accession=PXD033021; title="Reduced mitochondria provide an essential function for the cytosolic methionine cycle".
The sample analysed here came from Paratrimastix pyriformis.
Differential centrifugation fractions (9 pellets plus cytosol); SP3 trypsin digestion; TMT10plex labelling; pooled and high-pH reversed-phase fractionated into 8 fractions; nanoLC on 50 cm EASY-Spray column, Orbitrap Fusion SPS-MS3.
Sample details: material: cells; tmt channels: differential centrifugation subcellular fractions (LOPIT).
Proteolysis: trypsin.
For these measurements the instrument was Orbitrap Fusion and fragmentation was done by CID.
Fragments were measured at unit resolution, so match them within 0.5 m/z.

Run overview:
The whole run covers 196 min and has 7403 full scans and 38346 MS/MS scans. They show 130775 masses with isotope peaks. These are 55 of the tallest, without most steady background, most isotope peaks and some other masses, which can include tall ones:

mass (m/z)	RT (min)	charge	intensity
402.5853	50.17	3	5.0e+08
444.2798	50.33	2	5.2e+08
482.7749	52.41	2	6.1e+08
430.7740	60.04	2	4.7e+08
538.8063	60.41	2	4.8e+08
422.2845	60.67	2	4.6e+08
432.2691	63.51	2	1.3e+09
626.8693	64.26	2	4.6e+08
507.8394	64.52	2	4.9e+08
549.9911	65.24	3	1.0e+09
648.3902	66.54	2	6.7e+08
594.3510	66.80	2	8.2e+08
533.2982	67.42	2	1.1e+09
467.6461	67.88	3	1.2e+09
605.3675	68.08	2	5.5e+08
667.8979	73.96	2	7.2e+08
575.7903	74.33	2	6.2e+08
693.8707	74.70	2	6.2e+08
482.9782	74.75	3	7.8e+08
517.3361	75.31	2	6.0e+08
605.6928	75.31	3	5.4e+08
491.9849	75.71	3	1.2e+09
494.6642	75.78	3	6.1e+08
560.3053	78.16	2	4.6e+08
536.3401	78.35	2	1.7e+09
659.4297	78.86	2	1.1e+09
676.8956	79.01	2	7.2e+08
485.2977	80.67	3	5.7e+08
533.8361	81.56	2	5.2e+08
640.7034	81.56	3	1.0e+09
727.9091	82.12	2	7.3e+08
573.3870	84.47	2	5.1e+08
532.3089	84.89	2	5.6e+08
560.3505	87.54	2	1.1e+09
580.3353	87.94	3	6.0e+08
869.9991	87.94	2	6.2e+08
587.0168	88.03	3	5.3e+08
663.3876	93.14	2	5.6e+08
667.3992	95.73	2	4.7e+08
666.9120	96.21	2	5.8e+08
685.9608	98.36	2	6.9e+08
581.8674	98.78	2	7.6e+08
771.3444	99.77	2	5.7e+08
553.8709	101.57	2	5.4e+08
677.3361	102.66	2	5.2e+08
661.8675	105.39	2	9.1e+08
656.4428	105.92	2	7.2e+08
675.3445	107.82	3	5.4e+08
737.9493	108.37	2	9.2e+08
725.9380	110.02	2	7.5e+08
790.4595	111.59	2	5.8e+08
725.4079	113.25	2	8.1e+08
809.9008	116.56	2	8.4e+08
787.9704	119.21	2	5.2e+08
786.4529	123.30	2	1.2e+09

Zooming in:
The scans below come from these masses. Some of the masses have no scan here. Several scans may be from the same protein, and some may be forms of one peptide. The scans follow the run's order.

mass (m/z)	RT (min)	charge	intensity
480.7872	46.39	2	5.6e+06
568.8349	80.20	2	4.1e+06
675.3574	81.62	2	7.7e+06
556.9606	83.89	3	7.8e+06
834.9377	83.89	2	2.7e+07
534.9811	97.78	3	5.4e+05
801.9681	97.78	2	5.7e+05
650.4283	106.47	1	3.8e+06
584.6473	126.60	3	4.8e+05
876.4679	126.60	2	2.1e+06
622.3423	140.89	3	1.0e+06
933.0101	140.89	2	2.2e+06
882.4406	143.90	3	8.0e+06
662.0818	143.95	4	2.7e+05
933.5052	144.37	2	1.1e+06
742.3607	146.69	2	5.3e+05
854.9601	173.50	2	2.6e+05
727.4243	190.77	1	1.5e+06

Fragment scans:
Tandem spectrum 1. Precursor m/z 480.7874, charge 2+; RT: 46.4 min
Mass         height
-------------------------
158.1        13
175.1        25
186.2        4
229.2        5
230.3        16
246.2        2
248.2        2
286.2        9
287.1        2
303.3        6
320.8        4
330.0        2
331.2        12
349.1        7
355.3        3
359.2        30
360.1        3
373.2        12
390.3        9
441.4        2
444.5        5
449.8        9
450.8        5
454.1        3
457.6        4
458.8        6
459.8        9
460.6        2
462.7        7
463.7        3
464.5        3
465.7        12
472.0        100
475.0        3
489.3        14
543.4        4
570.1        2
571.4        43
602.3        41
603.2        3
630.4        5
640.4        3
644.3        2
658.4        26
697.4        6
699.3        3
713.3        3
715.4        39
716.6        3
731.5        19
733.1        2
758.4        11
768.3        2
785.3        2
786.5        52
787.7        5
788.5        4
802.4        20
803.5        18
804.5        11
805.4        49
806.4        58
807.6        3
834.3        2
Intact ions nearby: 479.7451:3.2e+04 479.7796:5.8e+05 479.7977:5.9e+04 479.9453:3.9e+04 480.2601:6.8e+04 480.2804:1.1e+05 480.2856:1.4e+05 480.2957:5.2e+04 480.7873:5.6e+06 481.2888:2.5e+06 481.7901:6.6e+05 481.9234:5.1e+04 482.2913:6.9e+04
ID: [TMT6plex]-Q[Deamidated]IVSGAR
Match probability: 99%
From: Guanine nucleotide-binding protein (PAPYR_234, A0ABQ8UVT2)
Peak annotations: 472.0 is parent-H2O++, 786.5 is b6+, 571.4 is b3+, 602.3 is y6+, 715.4 is b5+, 359.2 is b1+, 658.4 is b4+, 175.1 is y1+, 489.3 is y5+, 158.1 is y1-NH3+, 331.2 is a1+, 373.2 is y4-NH3+, 286.2 is y3-NH3+, 390.3 is y4+, 303.3 is y3+, 697.4 is b5-H2O+, 444.5 is a2+, 229.2 is y2-NH3+, 543.4 is a3+, 603.2 is y6+ isotope, 360.1 is b1+ isotope, 640.4 is b4-H2O+, 716.6 is b5+ isotope, 246.2 is y2+

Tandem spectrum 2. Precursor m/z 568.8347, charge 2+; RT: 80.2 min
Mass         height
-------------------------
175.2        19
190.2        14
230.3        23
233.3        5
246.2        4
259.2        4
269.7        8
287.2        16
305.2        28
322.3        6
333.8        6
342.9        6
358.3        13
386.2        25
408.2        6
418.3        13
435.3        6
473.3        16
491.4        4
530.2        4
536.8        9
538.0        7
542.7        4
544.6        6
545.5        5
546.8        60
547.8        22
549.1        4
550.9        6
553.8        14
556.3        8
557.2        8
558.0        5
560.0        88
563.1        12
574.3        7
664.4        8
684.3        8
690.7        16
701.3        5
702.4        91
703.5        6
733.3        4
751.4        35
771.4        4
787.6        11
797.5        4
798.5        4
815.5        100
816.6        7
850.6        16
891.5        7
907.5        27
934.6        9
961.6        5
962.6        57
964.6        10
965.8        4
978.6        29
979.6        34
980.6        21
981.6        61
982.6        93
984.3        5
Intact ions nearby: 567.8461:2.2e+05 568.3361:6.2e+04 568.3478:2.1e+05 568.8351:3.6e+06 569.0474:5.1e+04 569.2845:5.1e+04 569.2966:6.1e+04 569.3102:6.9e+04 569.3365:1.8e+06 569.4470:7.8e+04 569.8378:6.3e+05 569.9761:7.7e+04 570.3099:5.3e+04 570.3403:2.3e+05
ID: [TMT6plex]-GVSTQLFR
Match probability: 99%
From: Guanine nucleotide-binding protein (PAPYR_234, A0ABQ8UVT2)
Peak annotations: 815.5 is b6+, 702.4 is b5+, 560.0 is parent-H2O++, 962.6 is b7+, 751.4 is y6+, 305.2 is y2-NH3+, 386.2 is b2+, 175.2 is y1+, 287.2 is b1+, 473.3 is b3+, 850.6 is y7+, 418.3 is y3-NH3+, 358.3 is a2+, 934.6 is a7+, 556.3 is b4-H2O+, 664.4 is y5+, 574.3 is b4+, 816.6 is b6+ isotope, 703.5 is b5+ isotope, 322.3 is y2+, 435.3 is y3+, 798.5 is b6-NH3+, 259.2 is a1+, 733.3 is y6-H2O+, 797.5 is b6-H2O+

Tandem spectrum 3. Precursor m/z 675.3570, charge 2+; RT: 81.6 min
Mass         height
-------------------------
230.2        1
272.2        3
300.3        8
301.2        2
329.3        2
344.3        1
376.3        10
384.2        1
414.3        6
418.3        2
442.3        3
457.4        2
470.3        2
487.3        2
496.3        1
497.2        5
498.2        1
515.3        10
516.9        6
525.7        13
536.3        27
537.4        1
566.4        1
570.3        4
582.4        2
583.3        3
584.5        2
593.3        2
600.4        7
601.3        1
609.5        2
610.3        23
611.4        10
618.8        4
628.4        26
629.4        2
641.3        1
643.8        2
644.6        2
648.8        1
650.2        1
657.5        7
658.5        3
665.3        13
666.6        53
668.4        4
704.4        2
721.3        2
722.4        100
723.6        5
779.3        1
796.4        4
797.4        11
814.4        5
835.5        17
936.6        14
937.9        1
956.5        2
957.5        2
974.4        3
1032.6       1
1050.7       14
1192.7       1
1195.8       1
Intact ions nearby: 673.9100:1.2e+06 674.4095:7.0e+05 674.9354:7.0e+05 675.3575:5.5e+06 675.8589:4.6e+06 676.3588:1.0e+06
ID: LWNTLGEC[Carbamidomethyl]K[TMT6plex]
Match probability: 99%
From: Guanine nucleotide-binding protein (PAPYR_234, A0ABQ8UVT2)
Peak annotations: 722.4 is y4+, 666.6 is parent-H2O++, 536.3 is y2+, 628.4 is b5+, 610.3 is b5-H2O+, 835.5 is y5+, 1050.7 is y7+, 936.6 is y6+, 665.3 is y3+, 525.7 is y7++, 797.4 is b7-NH3+, 515.3 is b4+, 376.3 is y1+, 611.4 is b5-H2O+ isotope, 300.3 is b2+, 600.4 is a5+, 516.9 is y7-H2O++, 414.3 is b3+, 814.4 is b7+, 497.2 is b4-H2O+, 723.6 is y4+ isotope, 618.8 is y8++, 668.4 is b6-NH3+, 796.4 is b7-H2O+, 974.4 is b8+, 272.2 is a2+, 957.5 is b8-NH3+, 956.5 is b8-H2O+, 629.4 is b5+ isotope, 537.4 is y2+ isotope

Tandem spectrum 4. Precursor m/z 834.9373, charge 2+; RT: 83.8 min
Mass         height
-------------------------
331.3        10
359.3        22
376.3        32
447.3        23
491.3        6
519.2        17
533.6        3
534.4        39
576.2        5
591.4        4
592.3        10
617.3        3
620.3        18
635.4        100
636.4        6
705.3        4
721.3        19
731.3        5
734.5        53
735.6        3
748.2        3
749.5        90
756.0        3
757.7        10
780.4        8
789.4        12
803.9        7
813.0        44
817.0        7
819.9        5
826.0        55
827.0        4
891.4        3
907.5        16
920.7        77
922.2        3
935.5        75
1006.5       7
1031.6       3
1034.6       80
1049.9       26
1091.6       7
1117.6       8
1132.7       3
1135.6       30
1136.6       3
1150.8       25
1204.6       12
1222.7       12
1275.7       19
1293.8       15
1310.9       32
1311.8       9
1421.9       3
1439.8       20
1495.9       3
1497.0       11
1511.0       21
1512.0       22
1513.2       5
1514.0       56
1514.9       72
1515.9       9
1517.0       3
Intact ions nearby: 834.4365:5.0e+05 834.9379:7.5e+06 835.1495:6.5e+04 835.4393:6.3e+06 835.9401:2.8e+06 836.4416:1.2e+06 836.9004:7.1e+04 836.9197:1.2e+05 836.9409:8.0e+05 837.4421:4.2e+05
ID: [TMT6plex]-EC[Carbamidomethyl]TEWVTSAK[TMT6plex]
Match probability: 99%
From: Guanine nucleotide-binding protein (PAPYR_234, A0ABQ8UVT2)
Peak annotations: 635.4 is y4+, 749.5 is b4+, 1034.6 is b6+, 920.7 is y6+, 935.5 is b5+, 826.0 is parent-H2O++, 734.5 is y5+, 534.4 is y3+, 1310.9 is y9+, 376.3 is y1+, 1135.6 is b7+, 1049.9 is y7+, 1150.8 is y8+, 447.3 is y2+, 359.3 is b1+, 721.3 is a4+, 1275.7 is b9-H2O+, 620.3 is b3+, 519.2 is b2+, 907.5 is a5+, 1293.8 is b9+, 1204.6 is b8-H2O+, 1222.7 is b8+, 331.3 is a1+, 592.3 is a3+, 1311.8 is y9+ isotope, 1117.6 is b7-H2O+, 1006.5 is a6+, 491.3 is a2+, 636.4 is y4+ isotope, 576.2 is y8++, 731.3 is b4-H2O+, 617.3 is y4-H2O+, 1031.6 is y7-H2O+, 735.6 is y5+ isotope, 1136.6 is b7+ isotope, 1132.7 is y8-H2O+

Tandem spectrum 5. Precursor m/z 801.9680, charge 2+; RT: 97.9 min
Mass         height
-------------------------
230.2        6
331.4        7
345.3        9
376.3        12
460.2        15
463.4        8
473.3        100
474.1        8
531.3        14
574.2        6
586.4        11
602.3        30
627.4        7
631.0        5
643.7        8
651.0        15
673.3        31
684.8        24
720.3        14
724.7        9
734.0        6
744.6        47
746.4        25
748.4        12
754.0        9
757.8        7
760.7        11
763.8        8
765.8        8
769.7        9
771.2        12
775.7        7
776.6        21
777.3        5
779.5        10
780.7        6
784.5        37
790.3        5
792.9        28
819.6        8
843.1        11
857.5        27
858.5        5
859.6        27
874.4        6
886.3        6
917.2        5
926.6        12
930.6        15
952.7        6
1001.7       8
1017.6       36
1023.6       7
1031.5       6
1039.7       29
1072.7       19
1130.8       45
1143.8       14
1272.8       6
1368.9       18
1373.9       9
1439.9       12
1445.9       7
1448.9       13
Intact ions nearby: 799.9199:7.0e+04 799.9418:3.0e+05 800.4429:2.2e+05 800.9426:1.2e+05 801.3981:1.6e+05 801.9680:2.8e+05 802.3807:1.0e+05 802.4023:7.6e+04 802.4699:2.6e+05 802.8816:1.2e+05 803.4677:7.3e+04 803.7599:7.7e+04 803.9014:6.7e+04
ID: [TMT6plex]-TEAAAALC[Carbamidomethyl]IPK[TMT6plex]
Match probability: 99%
From: Guanine nucleotide-binding protein (PAPYR_234, A0ABQ8UVT2)
Peak annotations: 473.3 is y2+, 744.6 is b6+, 1130.8 is b9+, 1017.6 is b8+, 673.3 is b5+, 602.3 is b4+, 792.9 is parent-H2O++, 857.5 is b7+, 859.6 is y5+, 746.4 is y4+, 1072.7 is y8+, 930.6 is y6+, 460.2 is b2+, 531.3 is b3+, 1143.8 is y9+, 376.3 is y1+, 586.4 is y3+, 1001.7 is y7+, 331.4 is b1+, 574.2 is a4+, 1272.8 is y10+, 858.5 is b7+ isotope

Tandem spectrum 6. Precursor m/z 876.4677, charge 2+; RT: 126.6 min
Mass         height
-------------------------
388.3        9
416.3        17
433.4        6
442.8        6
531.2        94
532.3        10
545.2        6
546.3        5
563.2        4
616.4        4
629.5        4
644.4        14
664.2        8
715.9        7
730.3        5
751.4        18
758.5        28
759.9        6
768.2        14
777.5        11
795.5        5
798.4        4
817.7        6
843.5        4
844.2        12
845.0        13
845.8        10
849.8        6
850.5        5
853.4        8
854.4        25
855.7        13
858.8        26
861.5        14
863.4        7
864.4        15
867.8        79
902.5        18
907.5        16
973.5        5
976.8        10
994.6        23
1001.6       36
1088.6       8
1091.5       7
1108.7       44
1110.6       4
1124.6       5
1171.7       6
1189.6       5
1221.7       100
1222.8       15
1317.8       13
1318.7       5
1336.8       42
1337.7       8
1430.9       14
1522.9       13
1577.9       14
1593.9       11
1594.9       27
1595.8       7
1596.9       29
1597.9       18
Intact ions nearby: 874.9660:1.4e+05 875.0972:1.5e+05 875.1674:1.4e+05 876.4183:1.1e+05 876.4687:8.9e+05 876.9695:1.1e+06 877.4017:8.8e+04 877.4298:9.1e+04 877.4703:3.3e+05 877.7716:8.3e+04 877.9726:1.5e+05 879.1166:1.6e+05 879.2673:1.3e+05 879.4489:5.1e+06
Against scan 2, the neutral mass is about 615.27 Da heavier. The peaks in common include that scan's y6+ and y7+. Moved by the same mass: that scan's b1+ to 902.5 (b6+ here), b2+ to 1001.6 (b7+ here), b3+ to 1088.6 (b8+ here), b4+ to 1189.6 (b9+ here), b5+ to 1317.8 (b10+ here).
ID: [TMT6plex]-WDINSGVSTQLFR
Match probability: 99%
From: Guanine nucleotide-binding protein (PAPYR_234, A0ABQ8UVT2)
Peak annotations: 1221.7 is y11+, 531.2 is b2+, 867.8 is parent-H2O++, 1108.7 is y10+, 1336.8 is y12+, 1001.6 is b7+, 758.5 is b4+, 994.6 is y9+, 751.4 is y6+, 902.5 is b6+, 416.3 is b1+, 907.5 is y8+, 1222.8 is y11+ isotope, 1430.9 is b11+, 644.4 is b3+, 1577.9 is b12+, 1317.8 is b10+, 532.3 is b2+ isotope, 388.3 is a1+, 1337.7 is y12+ isotope, 1088.6 is b8+, 1171.7 is b9-H2O+, 1189.6 is b9+, 850.5 is y7+, 616.4 is a3+

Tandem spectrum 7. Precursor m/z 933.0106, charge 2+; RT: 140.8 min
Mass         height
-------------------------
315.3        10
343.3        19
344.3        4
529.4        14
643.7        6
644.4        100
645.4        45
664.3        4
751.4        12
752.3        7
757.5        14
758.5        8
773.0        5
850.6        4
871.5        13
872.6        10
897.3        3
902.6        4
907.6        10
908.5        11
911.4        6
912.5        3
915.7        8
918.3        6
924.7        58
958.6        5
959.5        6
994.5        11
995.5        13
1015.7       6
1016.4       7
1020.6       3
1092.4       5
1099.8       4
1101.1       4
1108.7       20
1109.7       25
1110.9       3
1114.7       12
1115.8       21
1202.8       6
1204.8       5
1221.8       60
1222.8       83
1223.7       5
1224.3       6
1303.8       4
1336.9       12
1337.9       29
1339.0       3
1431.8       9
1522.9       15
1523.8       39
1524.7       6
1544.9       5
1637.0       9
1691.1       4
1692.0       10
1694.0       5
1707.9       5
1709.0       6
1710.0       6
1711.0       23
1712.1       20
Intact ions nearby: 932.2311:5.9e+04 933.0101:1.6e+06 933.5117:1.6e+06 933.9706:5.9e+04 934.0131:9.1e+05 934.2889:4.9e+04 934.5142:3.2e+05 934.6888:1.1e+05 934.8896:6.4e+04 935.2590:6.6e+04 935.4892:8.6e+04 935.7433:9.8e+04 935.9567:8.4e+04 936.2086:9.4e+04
Compared with scan 6, the neutral mass is about 113.09 Da heavier. The peaks in common include that scan's y6+, y7+, y8+, y9+, y10+, y11+ and y12+. Moved by the same mass: that scan's b1+ to 529.4 (b2+ here), b2+ to 644.4 (b3+ here), b3+ to 757.5 (b4+ here), b4+ to 871.5 (b5+ here), b6+ to 1015.7 (b7+ here).
ID: [TMT6plex]-LWDINSGVSTQLFR
Match probability: 99%
From: Guanine nucleotide-binding protein (PAPYR_234, A0ABQ8UVT2)
Peak annotations: 644.4 is b3+, 1221.8 is y11+, 645.4 is b3+ isotope, 1108.7 is y10+, 343.3 is b1+, 1522.9 is y13+, 529.4 is b2+, 757.5 is b4+, 871.5 is b5+, 1336.9 is y12+, 751.4 is y6+, 1114.7 is b8+, 994.5 is y9+, 907.6 is y8+, 315.3 is a1+, 872.6 is b5+ isotope, 758.5 is b4+ isotope, 752.3 is y6+ isotope, 1015.7 is b7+, 958.6 is b6+, 1204.8 is y11-NH3+, 1691.1 is b13+, 850.6 is y7+

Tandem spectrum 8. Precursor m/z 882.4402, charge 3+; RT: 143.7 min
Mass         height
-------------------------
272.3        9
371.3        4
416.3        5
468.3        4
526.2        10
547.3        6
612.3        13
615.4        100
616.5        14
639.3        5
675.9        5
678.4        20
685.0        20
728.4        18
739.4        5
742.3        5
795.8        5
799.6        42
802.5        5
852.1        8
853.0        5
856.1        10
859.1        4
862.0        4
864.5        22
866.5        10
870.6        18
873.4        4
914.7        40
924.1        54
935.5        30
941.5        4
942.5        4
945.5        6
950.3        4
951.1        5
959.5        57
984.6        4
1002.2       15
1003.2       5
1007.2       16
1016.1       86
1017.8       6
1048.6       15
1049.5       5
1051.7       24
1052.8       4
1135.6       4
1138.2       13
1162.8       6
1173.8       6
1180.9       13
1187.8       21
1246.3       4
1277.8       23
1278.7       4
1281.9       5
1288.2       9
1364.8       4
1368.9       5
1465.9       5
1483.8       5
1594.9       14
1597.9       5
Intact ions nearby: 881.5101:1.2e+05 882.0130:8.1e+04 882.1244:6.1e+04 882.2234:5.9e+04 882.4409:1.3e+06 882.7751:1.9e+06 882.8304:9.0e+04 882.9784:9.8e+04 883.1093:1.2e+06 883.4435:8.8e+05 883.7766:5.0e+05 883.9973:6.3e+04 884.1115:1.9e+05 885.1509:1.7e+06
ID: [TMT6plex]-SVMMWALNDSTEHDALPFVPR
Match probability: 99%
From: Guanine nucleotide-binding protein (PAPYR_234, A0ABQ8UVT2)
Peak annotations: 615.4 is y5+, 1016.1 is b16++, 959.5 is b15++, 924.1 is b14++, 799.6 is y7+, 914.7 is y8+, 935.5 is b6+, 1051.7 is y9+, 1277.8 is b9+, 864.5 is b5+, 1187.8 is b19++, 685.0 is y12++, 678.4 is b4+, 728.4 is y6+, 1007.2 is b16-H2O++, 1048.6 is b7+, 616.5 is y5+ isotope, 1594.9 is b12+, 1180.9 is y10+, 1138.2 is b18++, 866.5 is b13++, 526.2 is y9++, 856.1 is y15++, 272.3 is y2+, 547.3 is b3+, 1162.8 is b8+, 1281.9 is y11+, 1465.9 is b11+, 1597.9 is y14+, 416.3 is b2+, 1483.8 is y13+, 1049.5 is b7+ isotope, 1368.9 is y12+, 1278.7 is b9+ isotope, 1052.8 is y9+ isotope, 1364.8 is b10+, 984.6 is y17++, 371.3 is y3+

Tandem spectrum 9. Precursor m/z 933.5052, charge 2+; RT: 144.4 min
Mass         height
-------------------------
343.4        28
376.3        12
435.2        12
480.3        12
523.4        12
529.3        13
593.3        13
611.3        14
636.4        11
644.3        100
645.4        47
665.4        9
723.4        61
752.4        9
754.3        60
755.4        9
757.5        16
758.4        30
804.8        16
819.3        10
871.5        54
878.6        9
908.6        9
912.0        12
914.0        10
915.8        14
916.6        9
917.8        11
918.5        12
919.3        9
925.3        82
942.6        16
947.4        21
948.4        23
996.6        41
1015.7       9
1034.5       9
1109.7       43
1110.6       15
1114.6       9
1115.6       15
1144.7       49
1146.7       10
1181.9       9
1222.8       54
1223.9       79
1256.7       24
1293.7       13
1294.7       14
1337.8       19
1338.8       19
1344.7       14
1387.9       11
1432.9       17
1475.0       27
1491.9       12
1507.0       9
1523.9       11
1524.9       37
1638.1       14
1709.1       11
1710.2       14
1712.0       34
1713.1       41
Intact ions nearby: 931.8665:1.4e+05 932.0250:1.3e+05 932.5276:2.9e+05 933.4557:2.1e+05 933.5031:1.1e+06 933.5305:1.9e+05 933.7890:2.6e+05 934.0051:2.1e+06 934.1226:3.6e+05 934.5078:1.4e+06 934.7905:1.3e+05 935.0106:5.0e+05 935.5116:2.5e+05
Relative to scan 7, the neutral mass is about 0.99 Da heavier. The peaks in common include that scan's b1+, b2+, b3+, b4+, b5+, b7+ and b8+.
ID: [TMT6plex]-LWDINSGVSTQ[Deamidated]LFR
Match probability: 95%
From: Guanine nucleotide-binding protein (PAPYR_234, A0ABQ8UVT2)
Peak annotations: 644.3 is b3+, 871.5 is b5+, 1222.8 is y11+, 645.4 is b3+ isotope, 1109.7 is y10+, 343.4 is b1+, 1338.8 is y12+ isotope, 1337.8 is y12+, 757.5 is b4+, 1110.6 is y10+ isotope, 529.3 is b2+, 435.2 is y3+, 1523.9 is y13+, 908.6 is y8+, 665.4 is y5+, 752.4 is y6+, 1015.7 is b7+, 1114.6 is b8+

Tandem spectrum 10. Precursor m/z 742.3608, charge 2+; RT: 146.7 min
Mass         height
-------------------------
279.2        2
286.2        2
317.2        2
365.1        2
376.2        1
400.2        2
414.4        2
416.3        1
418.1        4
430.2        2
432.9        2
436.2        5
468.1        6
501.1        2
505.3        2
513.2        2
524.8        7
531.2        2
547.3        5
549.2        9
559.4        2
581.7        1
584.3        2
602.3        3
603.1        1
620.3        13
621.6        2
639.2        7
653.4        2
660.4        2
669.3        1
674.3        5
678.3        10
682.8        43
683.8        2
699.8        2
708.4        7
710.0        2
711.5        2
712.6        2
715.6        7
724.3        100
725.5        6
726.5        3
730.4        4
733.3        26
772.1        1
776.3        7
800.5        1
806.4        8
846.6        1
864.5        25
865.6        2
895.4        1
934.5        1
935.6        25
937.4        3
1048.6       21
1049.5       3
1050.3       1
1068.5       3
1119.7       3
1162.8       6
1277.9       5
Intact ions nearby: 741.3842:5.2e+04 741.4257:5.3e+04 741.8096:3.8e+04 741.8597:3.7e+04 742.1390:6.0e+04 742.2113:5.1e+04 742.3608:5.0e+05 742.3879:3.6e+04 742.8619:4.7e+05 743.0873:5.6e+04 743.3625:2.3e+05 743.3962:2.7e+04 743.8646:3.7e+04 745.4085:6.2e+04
Against scan 8, the neutral mass is about 1161.59 Da lighter. Shared peaks include that scan's b3+, b4+, b5+, b6+, b7+ and b8+. Shifted by that mass: scan 8's y14+ to 436.2 (y4+ here).
ID: [TMT6plex]-SVMMWALNDST
Match probability: 99%
From: Guanine nucleotide-binding protein (PAPYR_234, A0ABQ8UVT2)
Peak annotations: 733.3 is parent-H2O++, 935.6 is b6+, 864.5 is b5+, 1048.6 is b7+, 620.3 is y6+, 678.3 is b4+, 549.2 is y5+, 806.4 is y7+, 1162.8 is b8+, 436.2 is y4+, 547.3 is b3+, 418.1 is y4-H2O+, 1068.5 is y9+, 1049.5 is b7+ isotope, 937.4 is y8+, 602.3 is y6-H2O+, 317.2 is b1+, 660.4 is b4-H2O+, 865.6 is b5+ isotope, 603.1 is y6-H2O+ isotope

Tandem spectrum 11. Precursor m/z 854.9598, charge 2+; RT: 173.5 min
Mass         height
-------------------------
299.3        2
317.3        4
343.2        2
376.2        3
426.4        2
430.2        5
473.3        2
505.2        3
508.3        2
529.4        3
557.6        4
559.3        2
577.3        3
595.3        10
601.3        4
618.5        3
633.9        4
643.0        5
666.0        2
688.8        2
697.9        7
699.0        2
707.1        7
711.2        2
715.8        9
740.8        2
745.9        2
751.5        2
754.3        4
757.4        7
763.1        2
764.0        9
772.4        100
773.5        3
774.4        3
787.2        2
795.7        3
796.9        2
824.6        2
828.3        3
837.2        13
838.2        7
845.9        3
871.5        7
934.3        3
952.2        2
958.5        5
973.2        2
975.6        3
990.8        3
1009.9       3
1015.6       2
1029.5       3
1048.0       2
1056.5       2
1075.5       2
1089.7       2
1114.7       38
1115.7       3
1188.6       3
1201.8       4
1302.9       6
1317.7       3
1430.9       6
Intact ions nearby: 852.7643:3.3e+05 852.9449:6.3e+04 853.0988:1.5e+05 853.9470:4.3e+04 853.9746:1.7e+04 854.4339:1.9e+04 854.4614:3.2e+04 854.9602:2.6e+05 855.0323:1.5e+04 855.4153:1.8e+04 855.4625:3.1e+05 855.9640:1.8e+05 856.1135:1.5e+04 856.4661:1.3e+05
Against scan 7, the neutral mass is about 156.10 Da lighter. Recurring here: scan 7's b1+, b2+, b4+, b5+, b6+, b7+ and b8+. Shifted by that mass: scan 7's y6+ to 595.3 (y5+ here), y8+ to 751.5 (y7+ here).
ID: [TMT6plex]-LWDINSGVSTQLF
Match probability: 99%
From: Guanine nucleotide-binding protein (PAPYR_234, A0ABQ8UVT2)
Peak annotations: 1114.7 is b8+, 595.3 is y5+, 757.4 is b4+, 871.5 is b5+, 1430.9 is b11+, 958.5 is b6+, 1201.8 is b9+, 529.4 is b2+, 577.3 is y5-H2O+, 1115.7 is b8+ isotope, 1015.6 is b7+, 343.2 is b1+, 751.5 is y7+, 508.3 is y4+

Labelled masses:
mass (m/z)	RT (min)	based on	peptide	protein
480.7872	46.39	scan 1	[TMT6plex]-Q[Deamidated]IVSGAR	Guanine nucleotide-binding protein (A0ABQ8UVT2)
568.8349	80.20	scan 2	[TMT6plex]-GVSTQLFR	Guanine nucleotide-binding protein (A0ABQ8UVT2)
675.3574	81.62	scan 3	LWNTLGEC[Carbamidomethyl]K[TMT6plex]	Guanine nucleotide-binding protein (A0ABQ8UVT2)
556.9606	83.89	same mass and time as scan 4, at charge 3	[TMT6plex]-EC[Carbamidomethyl]TEWVTSAK[TMT6plex]	Guanine nucleotide-binding protein (A0ABQ8UVT2)
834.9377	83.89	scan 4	[TMT6plex]-EC[Carbamidomethyl]TEWVTSAK[TMT6plex]	Guanine nucleotide-binding protein (A0ABQ8UVT2)
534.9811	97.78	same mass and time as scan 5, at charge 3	[TMT6plex]-TEAAAALC[Carbamidomethyl]IPK[TMT6plex]	Guanine nucleotide-binding protein (A0ABQ8UVT2)
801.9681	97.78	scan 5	[TMT6plex]-TEAAAALC[Carbamidomethyl]IPK[TMT6plex]	Guanine nucleotide-binding protein (A0ABQ8UVT2)
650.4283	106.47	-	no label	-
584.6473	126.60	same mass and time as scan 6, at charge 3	[TMT6plex]-WDINSGVSTQLFR	Guanine nucleotide-binding protein (A0ABQ8UVT2)
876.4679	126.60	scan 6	[TMT6plex]-WDINSGVSTQLFR	Guanine nucleotide-binding protein (A0ABQ8UVT2)
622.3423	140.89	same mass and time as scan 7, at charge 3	[TMT6plex]-LWDINSGVSTQLFR	Guanine nucleotide-binding protein (A0ABQ8UVT2)
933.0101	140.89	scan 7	[TMT6plex]-LWDINSGVSTQLFR	Guanine nucleotide-binding protein (A0ABQ8UVT2)
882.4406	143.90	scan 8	[TMT6plex]-SVMMWALNDSTEHDALPFVPR	Guanine nucleotide-binding protein (A0ABQ8UVT2)
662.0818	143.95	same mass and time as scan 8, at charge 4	[TMT6plex]-SVMMWALNDSTEHDALPFVPR	Guanine nucleotide-binding protein (A0ABQ8UVT2)
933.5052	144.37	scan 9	[TMT6plex]-LWDINSGVSTQ[Deamidated]LFR	Guanine nucleotide-binding protein (A0ABQ8UVT2)
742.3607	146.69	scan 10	[TMT6plex]-SVMMWALNDST	Guanine nucleotide-binding protein (A0ABQ8UVT2)
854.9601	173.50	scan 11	[TMT6plex]-LWDINSGVSTQLF	Guanine nucleotide-binding protein (A0ABQ8UVT2)
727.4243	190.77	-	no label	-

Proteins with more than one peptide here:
- Scans 1, 2, 3, 4, 5, 6, 7, 8, 9, 10 and 11: 10 peptides of Guanine nucleotide-binding protein (PAPYR_234, A0ABQ8UVT2). These scans cover residues 4-14, 42-62, 95-108, 125-131, 137-145 and 150-159 of its 321 residues.